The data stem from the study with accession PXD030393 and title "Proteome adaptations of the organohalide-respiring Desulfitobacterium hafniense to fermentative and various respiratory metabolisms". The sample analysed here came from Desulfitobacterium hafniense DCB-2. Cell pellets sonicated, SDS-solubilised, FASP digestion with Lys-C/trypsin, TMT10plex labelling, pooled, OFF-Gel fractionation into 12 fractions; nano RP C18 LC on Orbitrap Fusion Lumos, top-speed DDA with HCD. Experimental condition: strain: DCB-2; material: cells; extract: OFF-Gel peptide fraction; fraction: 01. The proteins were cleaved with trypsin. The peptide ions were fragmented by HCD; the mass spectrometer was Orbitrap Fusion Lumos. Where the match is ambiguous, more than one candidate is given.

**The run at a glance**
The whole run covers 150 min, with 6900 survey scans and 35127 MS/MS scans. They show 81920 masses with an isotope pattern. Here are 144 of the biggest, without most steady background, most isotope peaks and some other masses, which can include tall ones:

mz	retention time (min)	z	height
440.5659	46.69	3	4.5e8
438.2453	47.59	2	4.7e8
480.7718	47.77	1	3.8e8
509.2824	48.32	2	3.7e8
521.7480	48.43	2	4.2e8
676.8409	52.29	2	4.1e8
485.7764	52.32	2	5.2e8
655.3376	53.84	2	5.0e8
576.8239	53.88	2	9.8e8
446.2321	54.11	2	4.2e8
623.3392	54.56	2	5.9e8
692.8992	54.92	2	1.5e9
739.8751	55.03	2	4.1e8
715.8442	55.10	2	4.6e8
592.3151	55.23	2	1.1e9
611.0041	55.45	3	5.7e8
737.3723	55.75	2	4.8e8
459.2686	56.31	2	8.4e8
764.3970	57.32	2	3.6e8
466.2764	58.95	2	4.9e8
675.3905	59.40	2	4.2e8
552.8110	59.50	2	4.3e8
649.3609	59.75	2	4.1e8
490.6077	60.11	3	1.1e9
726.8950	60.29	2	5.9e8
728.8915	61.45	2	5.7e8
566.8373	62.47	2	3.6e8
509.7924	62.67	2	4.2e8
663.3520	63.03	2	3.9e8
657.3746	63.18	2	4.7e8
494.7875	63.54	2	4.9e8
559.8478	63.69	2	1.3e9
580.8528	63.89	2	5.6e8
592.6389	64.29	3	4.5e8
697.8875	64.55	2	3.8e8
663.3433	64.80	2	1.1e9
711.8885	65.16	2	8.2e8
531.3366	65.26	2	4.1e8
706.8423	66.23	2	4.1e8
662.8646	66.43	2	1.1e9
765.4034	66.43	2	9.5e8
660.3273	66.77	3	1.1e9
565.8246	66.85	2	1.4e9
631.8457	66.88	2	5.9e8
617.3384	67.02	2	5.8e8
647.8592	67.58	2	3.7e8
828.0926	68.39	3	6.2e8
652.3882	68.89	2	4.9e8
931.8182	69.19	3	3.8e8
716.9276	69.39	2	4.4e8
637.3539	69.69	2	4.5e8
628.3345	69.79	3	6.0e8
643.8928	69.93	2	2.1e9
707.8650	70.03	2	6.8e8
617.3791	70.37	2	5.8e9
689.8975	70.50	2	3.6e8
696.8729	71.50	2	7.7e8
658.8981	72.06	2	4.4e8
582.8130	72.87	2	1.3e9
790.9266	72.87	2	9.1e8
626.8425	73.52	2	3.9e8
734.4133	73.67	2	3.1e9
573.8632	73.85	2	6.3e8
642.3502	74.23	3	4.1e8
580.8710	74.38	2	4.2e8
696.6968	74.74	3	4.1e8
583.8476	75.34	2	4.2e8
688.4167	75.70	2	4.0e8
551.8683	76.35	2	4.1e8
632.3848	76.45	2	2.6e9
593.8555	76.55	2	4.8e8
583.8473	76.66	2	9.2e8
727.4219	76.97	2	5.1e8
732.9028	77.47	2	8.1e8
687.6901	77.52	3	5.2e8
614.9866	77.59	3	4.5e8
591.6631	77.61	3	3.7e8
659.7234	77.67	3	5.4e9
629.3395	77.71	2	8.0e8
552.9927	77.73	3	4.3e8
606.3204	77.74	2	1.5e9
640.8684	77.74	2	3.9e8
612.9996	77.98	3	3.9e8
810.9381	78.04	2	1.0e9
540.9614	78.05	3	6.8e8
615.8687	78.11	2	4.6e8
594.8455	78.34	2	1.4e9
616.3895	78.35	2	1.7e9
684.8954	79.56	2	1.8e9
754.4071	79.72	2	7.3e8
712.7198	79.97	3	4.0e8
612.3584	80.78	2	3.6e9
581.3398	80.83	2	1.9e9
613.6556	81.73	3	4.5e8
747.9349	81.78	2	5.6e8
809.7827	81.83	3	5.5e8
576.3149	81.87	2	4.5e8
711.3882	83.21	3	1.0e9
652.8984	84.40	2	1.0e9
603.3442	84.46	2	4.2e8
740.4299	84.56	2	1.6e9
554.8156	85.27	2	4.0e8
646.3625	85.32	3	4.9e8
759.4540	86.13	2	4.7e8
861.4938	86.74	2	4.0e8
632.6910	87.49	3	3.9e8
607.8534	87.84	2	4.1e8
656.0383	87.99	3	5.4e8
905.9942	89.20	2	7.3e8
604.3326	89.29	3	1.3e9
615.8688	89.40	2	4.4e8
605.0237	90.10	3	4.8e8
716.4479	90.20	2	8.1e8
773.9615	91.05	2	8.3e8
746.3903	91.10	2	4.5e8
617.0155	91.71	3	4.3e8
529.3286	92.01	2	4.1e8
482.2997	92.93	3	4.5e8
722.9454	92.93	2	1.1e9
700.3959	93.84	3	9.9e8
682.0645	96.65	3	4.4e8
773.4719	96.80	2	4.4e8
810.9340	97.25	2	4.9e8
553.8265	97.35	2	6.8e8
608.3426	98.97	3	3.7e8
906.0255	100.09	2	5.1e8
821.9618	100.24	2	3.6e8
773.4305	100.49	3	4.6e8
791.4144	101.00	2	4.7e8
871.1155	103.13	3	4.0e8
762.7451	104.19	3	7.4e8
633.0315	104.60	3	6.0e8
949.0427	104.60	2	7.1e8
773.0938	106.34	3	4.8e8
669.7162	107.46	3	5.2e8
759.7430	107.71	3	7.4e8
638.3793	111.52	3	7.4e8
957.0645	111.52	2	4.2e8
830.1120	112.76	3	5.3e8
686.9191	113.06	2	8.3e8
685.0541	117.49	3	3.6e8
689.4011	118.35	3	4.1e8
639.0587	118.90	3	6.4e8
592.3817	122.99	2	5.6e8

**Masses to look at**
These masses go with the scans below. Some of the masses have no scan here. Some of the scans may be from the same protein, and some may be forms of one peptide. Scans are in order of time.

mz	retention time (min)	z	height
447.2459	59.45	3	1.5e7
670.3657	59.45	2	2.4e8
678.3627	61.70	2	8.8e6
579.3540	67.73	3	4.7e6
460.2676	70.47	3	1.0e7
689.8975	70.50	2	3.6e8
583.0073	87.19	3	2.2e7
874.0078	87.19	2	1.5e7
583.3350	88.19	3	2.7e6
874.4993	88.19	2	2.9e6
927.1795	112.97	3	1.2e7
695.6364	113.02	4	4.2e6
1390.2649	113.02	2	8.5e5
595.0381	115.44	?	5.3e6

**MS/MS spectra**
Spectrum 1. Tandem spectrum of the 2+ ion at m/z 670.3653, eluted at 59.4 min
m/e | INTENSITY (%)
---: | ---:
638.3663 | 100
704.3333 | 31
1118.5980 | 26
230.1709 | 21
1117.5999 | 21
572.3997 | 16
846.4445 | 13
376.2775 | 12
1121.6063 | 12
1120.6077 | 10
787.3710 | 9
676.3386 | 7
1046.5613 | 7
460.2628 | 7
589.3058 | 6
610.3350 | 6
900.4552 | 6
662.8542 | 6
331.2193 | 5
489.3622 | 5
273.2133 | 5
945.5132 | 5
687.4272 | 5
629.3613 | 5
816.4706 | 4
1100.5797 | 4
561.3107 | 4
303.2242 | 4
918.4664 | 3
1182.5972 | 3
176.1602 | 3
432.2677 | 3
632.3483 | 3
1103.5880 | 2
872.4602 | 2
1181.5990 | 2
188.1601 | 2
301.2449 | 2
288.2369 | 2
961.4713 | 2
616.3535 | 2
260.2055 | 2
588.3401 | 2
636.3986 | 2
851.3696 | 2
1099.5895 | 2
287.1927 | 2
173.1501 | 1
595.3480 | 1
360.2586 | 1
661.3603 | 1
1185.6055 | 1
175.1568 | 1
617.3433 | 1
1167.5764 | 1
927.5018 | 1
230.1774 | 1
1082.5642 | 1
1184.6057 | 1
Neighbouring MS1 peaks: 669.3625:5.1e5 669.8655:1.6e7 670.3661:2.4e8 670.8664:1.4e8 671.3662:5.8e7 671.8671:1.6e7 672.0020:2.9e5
Match: [TMT6plex]-TEEDM[Oxidation]IK[TMT6plex]
Estimated probability: 0.99
Protein: DNA-directed RNA polymerase subunit alpha (rpoA, B8G1Z4)
What each peak is:
ion	m/z
y1	376.2775
y2	489.3622
y3	636.3986
b1	331.2193
b2	460.2628
b3	589.3058
b4	704.3333
b5	851.3696
y3-CH4SO	572.3997
y4-CH4SO	687.4272
y5-CH4SO	816.4706
y6-CH4SO	945.5132
b5-CH4SO	787.3710
b6-CH4SO	900.4552
a1	303.2242
a2	432.2677
a3	561.3107
a4	676.3386
prec-CH4SO 2+	638.3663
prec-H2O 2+	661.3603
cleaved tag	230.1709

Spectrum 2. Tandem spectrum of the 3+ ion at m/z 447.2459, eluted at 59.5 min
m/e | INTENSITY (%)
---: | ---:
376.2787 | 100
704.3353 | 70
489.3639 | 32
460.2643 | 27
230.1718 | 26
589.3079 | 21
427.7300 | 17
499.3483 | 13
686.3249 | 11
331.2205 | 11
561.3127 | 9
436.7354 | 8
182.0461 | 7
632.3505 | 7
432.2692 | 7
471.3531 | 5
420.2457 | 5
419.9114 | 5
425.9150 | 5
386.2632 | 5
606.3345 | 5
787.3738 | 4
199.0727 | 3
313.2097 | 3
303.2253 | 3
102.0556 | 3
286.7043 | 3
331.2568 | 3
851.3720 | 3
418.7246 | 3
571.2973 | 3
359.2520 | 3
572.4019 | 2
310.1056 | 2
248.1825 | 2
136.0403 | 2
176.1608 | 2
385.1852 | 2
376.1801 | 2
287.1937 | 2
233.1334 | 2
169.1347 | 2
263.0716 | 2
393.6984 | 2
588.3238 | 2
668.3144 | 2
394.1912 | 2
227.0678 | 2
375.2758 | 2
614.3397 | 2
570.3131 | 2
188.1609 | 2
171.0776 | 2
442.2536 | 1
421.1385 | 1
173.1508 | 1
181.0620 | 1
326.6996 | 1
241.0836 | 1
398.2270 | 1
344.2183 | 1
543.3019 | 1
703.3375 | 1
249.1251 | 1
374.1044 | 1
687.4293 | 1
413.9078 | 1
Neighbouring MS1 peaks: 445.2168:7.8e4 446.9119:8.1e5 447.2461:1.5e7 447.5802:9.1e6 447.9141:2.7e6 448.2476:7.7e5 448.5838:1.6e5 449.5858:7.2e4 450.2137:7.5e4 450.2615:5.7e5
Same neutral mass as scan 1, in a different charge state and at about the same time. Shared peaks include that scan's b1, b2, b3, b4, b5, y1 and y2.
Match: [TMT6plex]-TEEDM[Oxidation]IK[TMT6plex]
Estimated probability: 0.99
Protein: DNA-directed RNA polymerase subunit alpha (rpoA, B8G1Z4)
What each peak is:
ion	m/z
y1	376.2787
y2	489.3639
b1	331.2205
b2	460.2643
b3	589.3079
b4	704.3353
b5	851.3720
y1-NH3	359.2520
y2-H2O	471.3531
y3-CH4SO	572.4019
y4-CH4SO	687.4293
b2-H2O	442.2536
b3-H2O	571.2973
b4-H2O	686.3249
b5-CH4SO	787.3738
a1	303.2253
a2	432.2692
a3	561.3127
prec-CH4SO 3+	425.9150
int DM[Oxidation]	263.0716
imm(E)	102.0556
cleaved tag	230.1718

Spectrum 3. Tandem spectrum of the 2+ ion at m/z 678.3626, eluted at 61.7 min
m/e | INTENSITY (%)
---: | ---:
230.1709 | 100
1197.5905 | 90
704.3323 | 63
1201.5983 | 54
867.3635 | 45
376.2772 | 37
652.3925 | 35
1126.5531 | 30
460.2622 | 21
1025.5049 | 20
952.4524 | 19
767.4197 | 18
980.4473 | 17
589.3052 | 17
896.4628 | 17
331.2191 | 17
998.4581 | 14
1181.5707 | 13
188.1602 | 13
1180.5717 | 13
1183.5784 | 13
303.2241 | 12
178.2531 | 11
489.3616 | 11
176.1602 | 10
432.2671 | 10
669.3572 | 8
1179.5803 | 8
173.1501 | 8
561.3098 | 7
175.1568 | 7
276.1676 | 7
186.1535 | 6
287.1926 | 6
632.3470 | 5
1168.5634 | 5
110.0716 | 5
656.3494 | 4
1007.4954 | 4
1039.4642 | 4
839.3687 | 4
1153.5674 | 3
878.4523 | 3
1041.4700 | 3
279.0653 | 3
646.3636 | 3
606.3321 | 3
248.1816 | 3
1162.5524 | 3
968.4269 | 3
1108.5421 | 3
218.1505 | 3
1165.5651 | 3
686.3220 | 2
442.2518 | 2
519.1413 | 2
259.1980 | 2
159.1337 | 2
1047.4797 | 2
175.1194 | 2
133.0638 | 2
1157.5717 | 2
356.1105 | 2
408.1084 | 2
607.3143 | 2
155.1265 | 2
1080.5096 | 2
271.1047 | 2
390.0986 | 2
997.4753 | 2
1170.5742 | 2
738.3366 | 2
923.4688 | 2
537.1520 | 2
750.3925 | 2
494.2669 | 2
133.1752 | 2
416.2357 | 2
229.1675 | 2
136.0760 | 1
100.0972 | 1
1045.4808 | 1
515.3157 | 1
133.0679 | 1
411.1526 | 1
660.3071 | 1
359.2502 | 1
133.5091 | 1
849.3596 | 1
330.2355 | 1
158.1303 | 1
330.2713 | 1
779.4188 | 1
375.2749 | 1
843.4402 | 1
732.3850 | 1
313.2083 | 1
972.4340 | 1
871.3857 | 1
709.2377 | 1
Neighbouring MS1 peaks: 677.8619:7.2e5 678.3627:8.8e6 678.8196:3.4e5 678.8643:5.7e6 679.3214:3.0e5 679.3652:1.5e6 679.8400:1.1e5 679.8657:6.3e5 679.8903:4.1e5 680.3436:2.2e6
Against scan 1, this peptide measures about 15.99 Da heavier. Shared peaks include that scan's b1, b2, b3, b4, y1 and y2. Moved by the same mass: that scan's b5 to 867.3635, y3 to 652.3925.
Match: [TMT6plex]-TEEDM[Dioxidation]IK[TMT6plex]
Estimated probability: 0.90
Protein: DNA-directed RNA polymerase subunit alpha (rpoA, B8G1Z4)
What each peak is:
ion	m/z
y1	376.2772
y2	489.3616
y3	652.3925
y4	767.4197
y5	896.4628
y6	1025.5049
b1	331.2191
b2	460.2622
b3	589.3052
b4	704.3323
b5	867.3635
b6	980.4473
y1-NH3	359.2502
y4-NH3	750.3925
y5-H2O	878.4523
y6-H2O	1007.4954
b2-H2O	442.2518
b4-H2O	686.3220
b5-H2O	849.3596
a1	303.2241
a2	432.2671
a3	561.3098
a5	839.3687
a6	952.4524
prec-H2O 2+	669.3572
int DM[Dioxidation]	279.0653
int EDM[Dioxidation]-H2O	390.0986
int EDM[Dioxidation]	408.1084
int EEDM[Dioxidation]	537.1520
cleaved tag	230.1709

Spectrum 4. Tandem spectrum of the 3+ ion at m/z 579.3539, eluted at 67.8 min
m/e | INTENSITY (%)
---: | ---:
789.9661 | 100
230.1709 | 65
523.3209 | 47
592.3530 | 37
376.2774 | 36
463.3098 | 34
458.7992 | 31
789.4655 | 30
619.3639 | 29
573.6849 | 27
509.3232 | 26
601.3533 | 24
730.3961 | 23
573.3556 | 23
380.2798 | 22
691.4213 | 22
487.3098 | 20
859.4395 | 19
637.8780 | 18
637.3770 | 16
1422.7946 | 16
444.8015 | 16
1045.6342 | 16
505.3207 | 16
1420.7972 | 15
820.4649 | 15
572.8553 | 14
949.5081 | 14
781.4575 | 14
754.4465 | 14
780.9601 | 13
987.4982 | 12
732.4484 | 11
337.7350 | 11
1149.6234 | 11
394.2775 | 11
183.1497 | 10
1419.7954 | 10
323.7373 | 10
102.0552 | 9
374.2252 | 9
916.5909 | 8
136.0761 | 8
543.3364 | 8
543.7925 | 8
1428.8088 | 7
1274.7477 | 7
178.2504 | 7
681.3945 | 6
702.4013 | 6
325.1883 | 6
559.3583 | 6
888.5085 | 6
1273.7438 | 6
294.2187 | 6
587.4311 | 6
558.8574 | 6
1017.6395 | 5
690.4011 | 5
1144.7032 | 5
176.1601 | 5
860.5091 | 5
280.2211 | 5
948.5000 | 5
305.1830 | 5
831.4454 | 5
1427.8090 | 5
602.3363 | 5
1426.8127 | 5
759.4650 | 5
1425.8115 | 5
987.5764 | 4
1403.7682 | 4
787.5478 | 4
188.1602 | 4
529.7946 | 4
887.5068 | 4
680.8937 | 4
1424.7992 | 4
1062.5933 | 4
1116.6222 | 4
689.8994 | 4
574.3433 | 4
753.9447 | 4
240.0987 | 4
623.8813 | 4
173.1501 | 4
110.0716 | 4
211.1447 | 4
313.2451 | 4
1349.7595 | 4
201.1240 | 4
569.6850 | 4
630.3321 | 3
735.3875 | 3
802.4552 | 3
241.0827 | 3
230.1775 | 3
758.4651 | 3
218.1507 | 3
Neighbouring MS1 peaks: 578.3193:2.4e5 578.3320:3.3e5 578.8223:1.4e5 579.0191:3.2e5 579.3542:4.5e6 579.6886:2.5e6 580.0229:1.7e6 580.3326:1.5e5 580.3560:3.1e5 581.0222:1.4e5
Match: [TMT6plex]-K[TMT6plex]SLEEVESK[TMT6plex]
Estimated probability: 0.99
Protein: DNA-directed RNA polymerase subunit alpha (rpoA, B8G1Z4)
What each peak is:
ion	m/z
y1	376.2774
y2	463.3098
y3	592.3530
y4	691.4213
y5	820.4649
y6	949.5081
y7	1062.5933
y8	1149.6234
b1	587.4311
b1 2+	294.2187
b2 2+	337.7350
b3	787.5478
b3 2+	394.2775
b4	916.5909
b4 2+	458.7992
b5	1045.6342
b5 2+	523.3209
b6	1144.7032
b6 2+	572.8553
b7	1273.7438
b7 2+	637.3770
b8 2+	680.8937
y3-H2O	574.3433
y5-H2O	802.4552
a5	1017.6395
prec-H2O 3+	573.3556
prec-NH3 3+	573.6849
imm(E)	102.0552
cleaved tag	230.1709
b7 2+ isotope	637.8780
b8 2+ isotope	681.3945
b7 isotope	1274.7477

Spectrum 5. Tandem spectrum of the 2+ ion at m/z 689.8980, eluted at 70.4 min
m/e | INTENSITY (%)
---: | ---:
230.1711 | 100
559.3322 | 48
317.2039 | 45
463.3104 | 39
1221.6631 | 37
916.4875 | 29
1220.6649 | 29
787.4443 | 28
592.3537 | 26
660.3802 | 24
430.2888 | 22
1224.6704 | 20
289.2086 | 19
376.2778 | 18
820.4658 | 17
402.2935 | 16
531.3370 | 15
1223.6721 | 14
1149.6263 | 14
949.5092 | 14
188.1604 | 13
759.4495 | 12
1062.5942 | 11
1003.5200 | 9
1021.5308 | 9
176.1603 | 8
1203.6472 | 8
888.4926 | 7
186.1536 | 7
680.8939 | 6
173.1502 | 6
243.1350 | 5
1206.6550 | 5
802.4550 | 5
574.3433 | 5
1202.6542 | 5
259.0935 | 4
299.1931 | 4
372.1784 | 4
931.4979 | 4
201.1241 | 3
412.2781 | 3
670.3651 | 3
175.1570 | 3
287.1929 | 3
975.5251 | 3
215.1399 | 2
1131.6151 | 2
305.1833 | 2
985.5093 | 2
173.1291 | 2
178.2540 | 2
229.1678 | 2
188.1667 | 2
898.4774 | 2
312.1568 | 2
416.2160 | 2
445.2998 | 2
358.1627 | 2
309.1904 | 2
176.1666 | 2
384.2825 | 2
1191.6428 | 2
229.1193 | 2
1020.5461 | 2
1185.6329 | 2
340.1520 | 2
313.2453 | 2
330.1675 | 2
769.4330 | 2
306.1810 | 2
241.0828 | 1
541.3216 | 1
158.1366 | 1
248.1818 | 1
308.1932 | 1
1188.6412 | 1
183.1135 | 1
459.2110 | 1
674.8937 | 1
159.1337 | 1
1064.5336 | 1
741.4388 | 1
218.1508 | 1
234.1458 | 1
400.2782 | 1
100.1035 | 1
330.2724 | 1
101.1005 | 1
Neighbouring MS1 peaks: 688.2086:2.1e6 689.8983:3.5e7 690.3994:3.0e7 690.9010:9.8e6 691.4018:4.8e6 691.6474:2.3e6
Compared with scan 4, the neutral mass is about 357.26 Da lighter. Shared peaks include scan 4's y1, y2, y3, y5, y6 and y7. Shifted by that mass: that scan's b3 to 430.2888 (b2 here), b4 to 559.3322 (b3 here), b6 to 787.4443 (b5 here), b7 to 916.4875 (b6 here).
Match: [TMT6plex]-SLEEVESK[TMT6plex]
Estimated probability: 0.99
Protein: DNA-directed RNA polymerase subunit alpha (rpoA, B8G1Z4)
What each peak is:
ion	m/z
y1	376.2778
y2	463.3104
y3	592.3537
y5	820.4658
y6	949.5092
y7	1062.5942
b1	317.2039
b2	430.2888
b3	559.3322
b5	787.4443
b6	916.4875
b7	1003.5200
y2-H2O	445.2998
y3-H2O	574.3433
y5-H2O	802.4550
y6-H2O	931.4979
b2-H2O	412.2781
b3-H2O	541.3216
b4-H2O	670.3651
b5-H2O	769.4330
b6-H2O	898.4774
b7-H2O	985.5093
a1	289.2086
a2	402.2935
a3	531.3370
a5	759.4495
a6	888.4926
a7	975.5251
prec-H2O 2+	680.8939
int EV-CO	201.1241
int LE-CO	215.1399
int EV	229.1193
int EE-H2O	241.0828
int LE	243.1350
int EE	259.0935
int EEV-H2O	340.1520
int EEV	358.1627
int LEE	372.1784
cleaved tag	230.1711

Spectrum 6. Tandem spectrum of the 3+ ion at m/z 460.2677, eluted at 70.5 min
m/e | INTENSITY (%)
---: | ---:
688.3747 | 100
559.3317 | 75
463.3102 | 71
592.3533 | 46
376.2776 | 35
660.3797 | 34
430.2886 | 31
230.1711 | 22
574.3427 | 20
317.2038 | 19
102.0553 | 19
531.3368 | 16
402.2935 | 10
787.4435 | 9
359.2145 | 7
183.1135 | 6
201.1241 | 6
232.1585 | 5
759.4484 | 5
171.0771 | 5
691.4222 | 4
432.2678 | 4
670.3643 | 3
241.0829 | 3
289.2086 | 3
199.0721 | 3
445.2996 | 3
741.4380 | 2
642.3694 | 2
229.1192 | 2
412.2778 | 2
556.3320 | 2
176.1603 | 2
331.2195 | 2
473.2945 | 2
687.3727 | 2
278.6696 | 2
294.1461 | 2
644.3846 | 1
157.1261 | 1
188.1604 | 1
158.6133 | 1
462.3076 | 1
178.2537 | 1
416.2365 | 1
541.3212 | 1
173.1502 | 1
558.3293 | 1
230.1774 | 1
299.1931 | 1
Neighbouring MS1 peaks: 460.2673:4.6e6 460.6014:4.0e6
The same neutral mass as scan 5, at another charge and at about the same time. Shared peaks include that scan's b1, b2, b3, b5, y1, y2 and y3.
Match: [TMT6plex]-SLEEVESK[TMT6plex]
Estimated probability: 0.99
Protein: DNA-directed RNA polymerase subunit alpha (rpoA, B8G1Z4)
What each peak is:
ion	m/z
y1	376.2776
y2	463.3102
y2 2+	232.1585
y3	592.3533
y4	691.4222
b1	317.2038
b2	430.2886
b3	559.3317
b4	688.3747
b5	787.4435
y2-H2O	445.2996
y3-H2O	574.3427
b2-H2O	412.2778
b3-H2O	541.3212
b4-H2O	670.3643
a1	289.2086
a2	402.2935
a3	531.3368
a4	660.3797
a5	759.4484
int EV-CO	201.1241
int EV	229.1192
imm(E)	102.0553
cleaved tag	230.1711

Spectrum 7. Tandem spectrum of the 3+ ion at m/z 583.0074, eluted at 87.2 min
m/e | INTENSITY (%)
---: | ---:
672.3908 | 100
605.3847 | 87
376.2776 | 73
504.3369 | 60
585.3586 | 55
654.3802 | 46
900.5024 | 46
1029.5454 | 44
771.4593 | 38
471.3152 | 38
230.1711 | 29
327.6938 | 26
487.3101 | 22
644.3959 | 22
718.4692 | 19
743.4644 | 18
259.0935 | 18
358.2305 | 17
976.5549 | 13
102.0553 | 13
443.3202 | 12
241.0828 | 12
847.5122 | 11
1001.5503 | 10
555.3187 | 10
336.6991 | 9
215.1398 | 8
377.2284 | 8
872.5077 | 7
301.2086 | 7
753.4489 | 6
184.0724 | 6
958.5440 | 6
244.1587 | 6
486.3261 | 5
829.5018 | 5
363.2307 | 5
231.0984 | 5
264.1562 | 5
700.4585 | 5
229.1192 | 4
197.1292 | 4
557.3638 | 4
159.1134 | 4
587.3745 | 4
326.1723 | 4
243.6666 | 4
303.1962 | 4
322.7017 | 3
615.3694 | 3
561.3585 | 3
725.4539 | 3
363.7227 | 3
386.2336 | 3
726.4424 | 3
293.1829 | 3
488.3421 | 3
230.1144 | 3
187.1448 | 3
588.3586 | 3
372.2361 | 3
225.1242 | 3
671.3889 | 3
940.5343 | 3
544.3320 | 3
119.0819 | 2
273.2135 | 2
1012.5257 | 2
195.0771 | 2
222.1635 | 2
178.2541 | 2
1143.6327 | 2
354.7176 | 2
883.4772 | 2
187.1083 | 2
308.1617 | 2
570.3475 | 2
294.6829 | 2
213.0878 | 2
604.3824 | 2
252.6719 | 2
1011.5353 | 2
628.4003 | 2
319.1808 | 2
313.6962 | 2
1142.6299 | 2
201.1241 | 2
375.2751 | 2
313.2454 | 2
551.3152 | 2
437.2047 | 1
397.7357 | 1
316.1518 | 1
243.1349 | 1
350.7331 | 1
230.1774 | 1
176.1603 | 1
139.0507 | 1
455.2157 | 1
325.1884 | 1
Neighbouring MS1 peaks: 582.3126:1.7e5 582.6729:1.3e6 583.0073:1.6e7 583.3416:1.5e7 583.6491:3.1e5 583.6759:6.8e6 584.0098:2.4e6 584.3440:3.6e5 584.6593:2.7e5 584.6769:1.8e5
Match: [TMT6plex]-AGINSVEELTQK[TMT6plex]
Estimated probability: 0.99
Protein: DNA-directed RNA polymerase subunit alpha (rpoA, B8G1Z4)
What each peak is:
ion	m/z
y1	376.2776
y2	504.3369
y2 2+	252.6719
y3	605.3847
y3 2+	303.1962
y4	718.4692
y5	847.5122
y6	976.5549
b1	301.2086
b2	358.2305
b3	471.3152
b4	585.3586
b5	672.3908
b6	771.4593
b7	900.5024
b8	1029.5454
b9	1142.6299
y2-H2O	486.3261
y2-NH3	487.3101
y2-NH3 2+	244.1587
y3-H2O	587.3745
y3-NH3	588.3586
y3-NH3 2+	294.6829
y4-H2O	700.4585
y4-H2O 2+	350.7331
y5-H2O	829.5018
y6-H2O	958.5440
b5-H2O	654.3802
b6-H2O	753.4489
b7-NH3	883.4772
b8-H2O	1011.5353
b8-NH3	1012.5257
a1	273.2135
a3	443.3202
a4	557.3638
a5	644.3959
a6	743.4644
a7	872.5077
a8	1001.5503
int SV-CO	159.1134
int SV	187.1083
int LT-CO	187.1448
int LT-H2O	197.1292
int VE-CO	201.1241
int LT	215.1398
int EL-H2O	225.1242
int VE	229.1192
int TQ	230.1144
int EE-CO	231.0984
int EE-H2O	241.0828
int EL	243.1349
int EE	259.0935
int SVE	316.1518
imm(E)	102.0553
cleaved tag	230.1711
b9 isotope	1143.6327

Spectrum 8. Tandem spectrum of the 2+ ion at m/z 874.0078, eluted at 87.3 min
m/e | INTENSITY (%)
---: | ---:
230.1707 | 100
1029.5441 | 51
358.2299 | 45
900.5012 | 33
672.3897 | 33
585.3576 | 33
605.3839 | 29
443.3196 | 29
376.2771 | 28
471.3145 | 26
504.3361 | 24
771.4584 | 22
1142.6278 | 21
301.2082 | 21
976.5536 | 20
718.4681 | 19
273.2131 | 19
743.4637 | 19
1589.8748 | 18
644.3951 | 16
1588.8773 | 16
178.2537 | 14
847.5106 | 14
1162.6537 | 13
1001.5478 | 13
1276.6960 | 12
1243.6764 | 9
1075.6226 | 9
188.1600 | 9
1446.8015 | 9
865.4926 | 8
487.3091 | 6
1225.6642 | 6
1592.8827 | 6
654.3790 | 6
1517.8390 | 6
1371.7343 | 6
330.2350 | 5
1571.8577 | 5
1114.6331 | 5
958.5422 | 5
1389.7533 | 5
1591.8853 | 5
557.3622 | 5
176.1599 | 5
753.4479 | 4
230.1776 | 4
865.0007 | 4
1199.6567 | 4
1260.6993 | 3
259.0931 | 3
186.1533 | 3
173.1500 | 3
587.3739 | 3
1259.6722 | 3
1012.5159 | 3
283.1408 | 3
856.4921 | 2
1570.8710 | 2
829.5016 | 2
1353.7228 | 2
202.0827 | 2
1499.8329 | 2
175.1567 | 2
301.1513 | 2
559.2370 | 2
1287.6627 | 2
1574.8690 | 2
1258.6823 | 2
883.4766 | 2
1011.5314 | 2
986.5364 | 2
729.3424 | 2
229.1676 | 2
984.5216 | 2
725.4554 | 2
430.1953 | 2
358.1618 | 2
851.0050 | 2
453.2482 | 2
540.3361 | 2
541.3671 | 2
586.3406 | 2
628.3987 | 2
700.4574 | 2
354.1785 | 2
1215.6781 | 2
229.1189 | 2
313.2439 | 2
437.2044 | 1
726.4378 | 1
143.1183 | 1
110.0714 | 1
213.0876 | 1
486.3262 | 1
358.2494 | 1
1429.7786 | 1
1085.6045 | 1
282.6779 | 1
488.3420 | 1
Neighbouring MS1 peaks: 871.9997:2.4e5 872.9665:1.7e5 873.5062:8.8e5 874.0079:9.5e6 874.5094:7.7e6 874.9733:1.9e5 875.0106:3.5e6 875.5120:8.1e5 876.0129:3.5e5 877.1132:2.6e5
The same neutral mass as scan 7, at another charge and at about the same time. Recurring here: that scan's b8, b9, y1, y2, y3, y4, y5 and y6.
Match: [TMT6plex]-AGINSVEELTQK[TMT6plex]
Estimated probability: 0.99
Protein: DNA-directed RNA polymerase subunit alpha (rpoA, B8G1Z4)
What each peak is:
ion	m/z
y1	376.2771
y2	504.3361
y3	605.3839
y4	718.4681
y5	847.5106
y6	976.5536
y7	1075.6226
y8	1162.6537
y9	1276.6960
y11	1446.8015
b1	301.2082
b2	358.2299
b3	471.3145
b4	585.3576
b5	672.3897
b6	771.4584
b7	900.5012
b8	1029.5441
b9	1142.6278
b10	1243.6764
b11	1371.7343
y2-H2O	486.3262
y2-NH3	487.3091
y3-H2O	587.3739
y4-H2O	700.4574
y5-H2O	829.5016
y6-H2O	958.5422
y9-H2O	1258.6823
y9-NH3	1259.6722
y11-NH3	1429.7786
b5-H2O	654.3790
b6-H2O	753.4479
b7-NH3	883.4766
b8-H2O	1011.5314
b8-NH3	1012.5159
b10-H2O	1225.6642
b11-H2O	1353.7228
a1	273.2131
a2	330.2350
a3	443.3196
a4	557.3622
a5	644.3951
a6	743.4637
a8	1001.5478
a9	1114.6331
a10	1215.6781
prec-H2O 2+	865.0007
prec-NH3 2+	865.4926
int NS	202.0827
int VE	229.1189
int EE	259.0931
int NSV-H2O	283.1408
int NSV	301.1513
int VEE	358.1618
int NSVE	430.1953
cleaved tag	230.1707

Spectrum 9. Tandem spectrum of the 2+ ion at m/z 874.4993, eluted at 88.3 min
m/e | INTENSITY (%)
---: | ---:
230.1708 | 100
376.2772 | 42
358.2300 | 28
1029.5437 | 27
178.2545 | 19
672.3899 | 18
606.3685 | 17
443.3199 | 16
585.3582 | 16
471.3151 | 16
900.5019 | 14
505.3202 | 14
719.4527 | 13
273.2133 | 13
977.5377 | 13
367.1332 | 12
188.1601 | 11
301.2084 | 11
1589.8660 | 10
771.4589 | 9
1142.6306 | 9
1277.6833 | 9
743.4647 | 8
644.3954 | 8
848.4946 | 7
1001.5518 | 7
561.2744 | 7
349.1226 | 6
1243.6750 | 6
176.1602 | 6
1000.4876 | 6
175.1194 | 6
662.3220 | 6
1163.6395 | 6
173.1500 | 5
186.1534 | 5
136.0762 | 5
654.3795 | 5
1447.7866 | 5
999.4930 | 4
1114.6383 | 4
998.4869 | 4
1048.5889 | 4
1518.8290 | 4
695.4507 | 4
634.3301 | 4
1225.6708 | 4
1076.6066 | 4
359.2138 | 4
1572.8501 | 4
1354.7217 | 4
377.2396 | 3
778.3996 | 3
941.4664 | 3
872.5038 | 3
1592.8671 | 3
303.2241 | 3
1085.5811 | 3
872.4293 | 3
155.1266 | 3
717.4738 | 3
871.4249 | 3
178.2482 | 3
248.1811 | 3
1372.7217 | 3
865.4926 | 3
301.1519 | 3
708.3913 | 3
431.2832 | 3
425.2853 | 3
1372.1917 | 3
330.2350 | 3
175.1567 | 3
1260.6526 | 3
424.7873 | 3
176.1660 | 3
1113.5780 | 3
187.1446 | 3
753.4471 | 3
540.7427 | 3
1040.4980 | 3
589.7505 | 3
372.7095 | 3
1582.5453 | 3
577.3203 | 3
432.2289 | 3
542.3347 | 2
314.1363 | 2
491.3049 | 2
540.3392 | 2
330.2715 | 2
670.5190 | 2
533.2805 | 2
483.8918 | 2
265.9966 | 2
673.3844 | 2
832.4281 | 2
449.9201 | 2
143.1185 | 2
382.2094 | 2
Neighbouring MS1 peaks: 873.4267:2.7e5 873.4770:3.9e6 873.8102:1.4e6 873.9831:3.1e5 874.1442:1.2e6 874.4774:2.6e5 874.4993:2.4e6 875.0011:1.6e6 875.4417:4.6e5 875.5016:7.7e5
Relative to scan 8, the neutral mass is about 0.98 Da heavier. The peaks in common include that scan's b4, b5, b6, b7, b8, b9, b10 and y1. Shifted by that mass: scan 8's b11 to 1372.7217, y2 to 505.3202, y3 to 606.3685, y4 to 719.4527, y5 to 848.4946.
Match: [TMT6plex]-AGINSVEELTQ[Deamidated]K[TMT6plex]
Estimated probability: 0.99
Protein: DNA-directed RNA polymerase subunit alpha (rpoA, B8G1Z4)
What each peak is:
ion	m/z
y1	376.2772
y2	505.3202
y3	606.3685
y4	719.4527
y5	848.4946
y6	977.5377
y7	1076.6066
y8	1163.6395
y9	1277.6833
y11	1447.7866
b1	301.2084
b2	358.2300
b3	471.3151
b4	585.3582
b5	672.3899
b6	771.4589
b7	900.5019
b8	1029.5437
b9	1142.6306
b10	1243.6750
b11	1372.7217
y9-NH3	1260.6526
b5-H2O	654.3795
b6-H2O	753.4471
b10-H2O	1225.6708
b11-H2O	1354.7217
a1	273.2133
a2	330.2350
a3	443.3199
a5	644.3954
a6	743.4647
a7	872.5038
a8	1001.5518
a9	1114.6383
prec-H2O 2+	865.4926
int NSV	301.1519
cleaved tag	230.1708

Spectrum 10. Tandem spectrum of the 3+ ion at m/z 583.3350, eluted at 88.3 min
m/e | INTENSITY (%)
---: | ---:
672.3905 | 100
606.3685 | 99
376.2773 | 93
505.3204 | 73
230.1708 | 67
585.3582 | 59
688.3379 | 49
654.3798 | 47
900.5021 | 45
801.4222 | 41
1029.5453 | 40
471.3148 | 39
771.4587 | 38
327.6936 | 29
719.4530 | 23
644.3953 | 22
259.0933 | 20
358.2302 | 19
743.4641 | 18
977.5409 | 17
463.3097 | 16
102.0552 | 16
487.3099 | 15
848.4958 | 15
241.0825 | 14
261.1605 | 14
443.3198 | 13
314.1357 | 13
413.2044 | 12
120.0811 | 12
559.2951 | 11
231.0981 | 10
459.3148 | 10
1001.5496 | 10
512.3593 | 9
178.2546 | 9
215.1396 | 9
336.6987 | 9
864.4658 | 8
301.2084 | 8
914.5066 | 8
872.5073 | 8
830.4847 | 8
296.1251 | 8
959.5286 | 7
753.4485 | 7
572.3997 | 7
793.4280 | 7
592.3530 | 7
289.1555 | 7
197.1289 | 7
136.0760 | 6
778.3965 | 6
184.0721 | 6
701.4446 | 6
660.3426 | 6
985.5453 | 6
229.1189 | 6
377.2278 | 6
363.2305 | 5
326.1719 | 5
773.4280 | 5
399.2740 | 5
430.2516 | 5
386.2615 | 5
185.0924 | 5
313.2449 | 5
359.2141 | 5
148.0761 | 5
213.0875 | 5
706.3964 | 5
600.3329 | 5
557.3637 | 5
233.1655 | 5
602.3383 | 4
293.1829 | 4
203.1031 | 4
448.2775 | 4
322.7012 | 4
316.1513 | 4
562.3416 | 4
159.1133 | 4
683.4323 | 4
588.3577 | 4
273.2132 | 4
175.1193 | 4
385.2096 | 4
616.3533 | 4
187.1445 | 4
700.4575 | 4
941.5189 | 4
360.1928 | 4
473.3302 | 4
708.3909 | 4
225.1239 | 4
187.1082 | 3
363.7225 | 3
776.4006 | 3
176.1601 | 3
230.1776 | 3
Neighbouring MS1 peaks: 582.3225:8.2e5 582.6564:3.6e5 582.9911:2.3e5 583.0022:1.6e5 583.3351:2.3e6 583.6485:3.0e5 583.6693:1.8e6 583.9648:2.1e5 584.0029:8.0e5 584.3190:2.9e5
The same neutral mass as scan 9, in a different charge state and at about the same time. The peaks in common include scan 9's b7, b8, y1, y2, y3, y4, y5 and y6.
Match: [TMT6plex]-AGINSVEELTQ[Deamidated]K[TMT6plex]
Estimated probability: 0.99
Protein: DNA-directed RNA polymerase subunit alpha (rpoA, B8G1Z4)
What each peak is:
ion	m/z
y1	376.2773
y2	505.3204
y3	606.3685
y4	719.4530
y5	848.4958
y6	977.5409
b1	301.2084
b2	358.2302
b3	471.3148
b4	585.3582
b5	672.3905
b6	771.4587
b7	900.5021
b8	1029.5453
y2-H2O	487.3099
y3-H2O	588.3577
y4-H2O	701.4446
y5-H2O	830.4847
y6-H2O	959.5286
b5-H2O	654.3798
b6-H2O	753.4485
a1	273.2132
a3	443.3198
a4	557.3637
a5	644.3953
a6	743.4641
a7	872.5073
a8	1001.5496
int SV-CO	159.1133
int SV	187.1082
int LT-CO	187.1445
int LT-H2O	197.1289
int TQ[Deamidated]-CO	203.1031
int TQ[Deamidated]-H2O	213.0875
int LT	215.1396
int VE	229.1189
int TQ[Deamidated]	231.0981
int EE-H2O	241.0825
int EE	259.0933
int SVE	316.1513
imm(E)	102.0552
cleaved tag	230.1708

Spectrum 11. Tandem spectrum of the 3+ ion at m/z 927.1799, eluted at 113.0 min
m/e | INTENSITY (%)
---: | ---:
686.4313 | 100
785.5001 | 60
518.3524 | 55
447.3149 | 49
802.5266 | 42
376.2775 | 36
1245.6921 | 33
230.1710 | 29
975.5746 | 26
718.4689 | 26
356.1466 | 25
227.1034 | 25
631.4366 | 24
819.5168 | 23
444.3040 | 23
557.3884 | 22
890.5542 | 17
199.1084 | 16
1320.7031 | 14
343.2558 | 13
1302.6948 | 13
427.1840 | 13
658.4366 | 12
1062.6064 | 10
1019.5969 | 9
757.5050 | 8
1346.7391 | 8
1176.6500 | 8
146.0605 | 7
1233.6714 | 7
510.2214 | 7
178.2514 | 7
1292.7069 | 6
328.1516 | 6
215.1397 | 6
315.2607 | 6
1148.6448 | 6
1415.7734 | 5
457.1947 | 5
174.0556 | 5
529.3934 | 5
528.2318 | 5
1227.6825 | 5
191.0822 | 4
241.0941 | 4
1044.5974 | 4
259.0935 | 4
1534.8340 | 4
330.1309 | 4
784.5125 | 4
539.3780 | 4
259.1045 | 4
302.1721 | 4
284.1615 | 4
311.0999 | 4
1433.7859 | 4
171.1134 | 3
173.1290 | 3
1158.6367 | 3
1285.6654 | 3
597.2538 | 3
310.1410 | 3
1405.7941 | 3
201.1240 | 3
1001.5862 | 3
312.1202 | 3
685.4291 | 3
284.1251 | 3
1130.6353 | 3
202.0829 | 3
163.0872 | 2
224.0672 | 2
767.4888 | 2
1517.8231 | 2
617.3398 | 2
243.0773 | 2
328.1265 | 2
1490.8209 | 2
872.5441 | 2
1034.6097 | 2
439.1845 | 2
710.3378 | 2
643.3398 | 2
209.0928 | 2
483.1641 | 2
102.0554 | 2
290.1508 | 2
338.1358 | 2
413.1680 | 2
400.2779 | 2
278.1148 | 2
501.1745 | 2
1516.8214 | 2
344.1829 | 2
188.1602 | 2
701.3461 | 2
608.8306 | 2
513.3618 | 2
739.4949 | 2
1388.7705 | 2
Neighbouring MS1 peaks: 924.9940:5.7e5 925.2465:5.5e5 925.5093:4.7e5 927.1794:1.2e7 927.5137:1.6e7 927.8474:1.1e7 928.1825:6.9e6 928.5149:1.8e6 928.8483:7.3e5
Match: [TMT6plex]-LTLEVW[Trp->Kynurenin]SNGSITPEEATSLAAK[TMT6plex]
Estimated probability: 0.90
Protein: DNA-directed RNA polymerase subunit alpha (rpoA, B8G1Z4)
What each peak is:
ion	m/z
y1	376.2775
y2	447.3149
y3	518.3524
y4	631.4366
y5	718.4689
y6	819.5168
y7	890.5542
y8	1019.5969
y9	1148.6448
y10	1245.6921
y11	1346.7391
b1	343.2558
b2	444.3040
b3	557.3884
b4	686.4313
b5	785.5001
b6	975.5746
b7	1062.6064
b8	1176.6500
b9	1233.6714
b10	1320.7031
b11	1433.7859
b12	1534.8340
y7-H2O	872.5441
y8-H2O	1001.5862
y9-H2O	1130.6353
y10-H2O	1227.6825
b3-H2O	539.3780
b5-H2O	767.4888
b7-H2O	1044.5974
b8-H2O	1158.6367
b10-H2O	1302.6948
b11-H2O	1415.7734
b12-H2O	1516.8214
b12-NH3	1517.8231
a1	315.2607
a3	529.3934
a4	658.4366
a5	757.5050
a7	1034.6097
a10	1292.7069
a11	1405.7941
int TP-CO	171.1134
int SI-CO	173.1290
int TP	199.1084
int SI	201.1240
int SN	202.0829
int PE-H2O	209.0928
int TL	215.1397
int PE	227.1034
int SNG-H2O	241.0941
int EE	259.0935
int SNG	259.1045
int W[Trp->Kynurenin]S	278.1148
int SIT-H2O	284.1615
int VW[Trp->Kynurenin]	290.1508
int SIT	302.1721
int TPE-H2O	310.1410
int EEA-H2O	312.1202
int TPE	328.1516
int EEA	330.1309
int PEE-H2O	338.1358
int TLE	344.1829
int PEE	356.1466
int PEEA	427.1840
int TPEE	457.1947
int PEEAT	528.2318
imm(E)	102.0554
cleaved tag	230.1710

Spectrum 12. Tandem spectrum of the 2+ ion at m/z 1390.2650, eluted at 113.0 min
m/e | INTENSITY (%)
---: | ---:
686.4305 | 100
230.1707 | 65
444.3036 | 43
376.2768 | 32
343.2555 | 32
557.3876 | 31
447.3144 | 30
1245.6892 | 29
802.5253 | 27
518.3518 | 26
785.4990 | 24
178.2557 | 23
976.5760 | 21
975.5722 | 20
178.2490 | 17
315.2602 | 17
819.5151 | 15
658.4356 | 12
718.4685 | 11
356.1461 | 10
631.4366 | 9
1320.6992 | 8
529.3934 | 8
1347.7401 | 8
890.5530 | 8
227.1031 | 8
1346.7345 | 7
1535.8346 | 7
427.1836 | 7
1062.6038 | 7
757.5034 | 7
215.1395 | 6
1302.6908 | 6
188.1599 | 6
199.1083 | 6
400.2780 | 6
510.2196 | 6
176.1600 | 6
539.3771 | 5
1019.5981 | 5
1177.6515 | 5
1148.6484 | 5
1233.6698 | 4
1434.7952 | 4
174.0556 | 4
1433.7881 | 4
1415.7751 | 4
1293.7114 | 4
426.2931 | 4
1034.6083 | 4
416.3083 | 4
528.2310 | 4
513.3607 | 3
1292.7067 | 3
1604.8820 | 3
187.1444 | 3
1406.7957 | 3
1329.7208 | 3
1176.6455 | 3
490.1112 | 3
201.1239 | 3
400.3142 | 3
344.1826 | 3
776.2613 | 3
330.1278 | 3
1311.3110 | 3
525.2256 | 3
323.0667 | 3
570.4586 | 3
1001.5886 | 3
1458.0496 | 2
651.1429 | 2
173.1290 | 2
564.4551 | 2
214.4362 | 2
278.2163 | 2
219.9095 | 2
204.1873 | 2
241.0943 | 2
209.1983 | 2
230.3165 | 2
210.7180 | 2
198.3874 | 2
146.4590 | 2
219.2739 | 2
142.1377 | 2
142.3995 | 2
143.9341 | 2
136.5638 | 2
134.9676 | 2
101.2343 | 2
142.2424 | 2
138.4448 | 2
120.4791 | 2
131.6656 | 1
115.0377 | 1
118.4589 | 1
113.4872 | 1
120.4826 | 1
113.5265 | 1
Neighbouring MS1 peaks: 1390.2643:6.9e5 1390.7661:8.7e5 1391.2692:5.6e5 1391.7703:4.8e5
The same neutral mass as scan 11, in a different charge state and at about the same time. The peaks in common include scan 11's y4, y5, y6, y7, y8, y9, y10 and y11.
Match: [TMT6plex]-LTLEVW[Trp->Kynurenin]SNGSITPEEATSLAAK[TMT6plex]
Estimated probability: 0.90
Protein: DNA-directed RNA polymerase subunit alpha (rpoA, B8G1Z4)
What each peak is:
ion	m/z
y1	376.2768
y2	447.3144
y3	518.3518
y4	631.4366
y5	718.4685
y6	819.5151
y7	890.5530
y8	1019.5981
y9	1148.6484
y10	1245.6892
y11	1346.7345
b1	343.2555
b2	444.3036
b3	557.3876
b4	686.4305
b5	785.4990
b6	975.5722
b7	1062.6038
b8	1176.6455
b9	1233.6698
b10	1320.6992
b11	1433.7881
y8-H2O	1001.5886
y11-NH3	1329.7208
b2-H2O	426.2931
b3-H2O	539.3771
b10-H2O	1302.6908
b11-H2O	1415.7751
a1	315.2602
a2	416.3083
a3	529.3934
a4	658.4356
a5	757.5034
a7	1034.6083
a10	1292.7067
int SI-CO	173.1290
int TL-CO	187.1444
int TP	199.1083
int SI	201.1239
int TL	215.1395
int PE	227.1031
int EEA	330.1278
int TLE	344.1826
int PEE	356.1461
int PEEA	427.1836
int PEEAT	528.2310
cleaved tag	230.1707
b6 isotope	976.5760
a10 isotope	1293.7114
y11 isotope	1347.7401
b11 isotope	1434.7952

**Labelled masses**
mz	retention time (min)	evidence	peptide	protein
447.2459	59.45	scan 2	[TMT6plex]-TEEDM[Oxidation]IK[TMT6plex]	rpoA
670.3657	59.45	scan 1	[TMT6plex]-TEEDM[Oxidation]IK[TMT6plex]	rpoA
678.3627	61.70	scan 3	[TMT6plex]-TEEDM[Dioxidation]IK[TMT6plex]	rpoA
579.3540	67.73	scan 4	[TMT6plex]-K[TMT6plex]SLEEVESK[TMT6plex]	rpoA
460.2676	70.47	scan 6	[TMT6plex]-SLEEVESK[TMT6plex]	rpoA
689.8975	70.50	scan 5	[TMT6plex]-SLEEVESK[TMT6plex]	rpoA
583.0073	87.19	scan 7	[TMT6plex]-AGINSVEELTQK[TMT6plex]	rpoA
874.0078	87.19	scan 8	[TMT6plex]-AGINSVEELTQK[TMT6plex]	rpoA
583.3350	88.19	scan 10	[TMT6plex]-AGINSVEELTQ[Deamidated]K[TMT6plex]	rpoA
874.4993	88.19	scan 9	[TMT6plex]-AGINSVEELTQ[Deamidated]K[TMT6plex]	rpoA
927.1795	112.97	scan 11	[TMT6plex]-LTLEVW[Trp->Kynurenin]SNGSITPEEATSLAAK[TMT6plex]	rpoA
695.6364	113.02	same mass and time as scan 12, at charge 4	[TMT6plex]-LTLEVW[Trp->Kynurenin]SNGSITPEEATSLAAK[TMT6plex]	rpoA
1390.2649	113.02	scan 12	[TMT6plex]-LTLEVW[Trp->Kynurenin]SNGSITPEEATSLAAK[TMT6plex]	rpoA
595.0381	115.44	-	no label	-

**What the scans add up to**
- Scans 1, 2, 3, 4, 5, 6, 7, 8, 9, 10, 11 and 12: 5 peptides of DNA-directed RNA polymerase subunit alpha (rpoA, B8G1Z4). These scans cover residues 194-215, 269-287 and 294-302 of its 315 residues.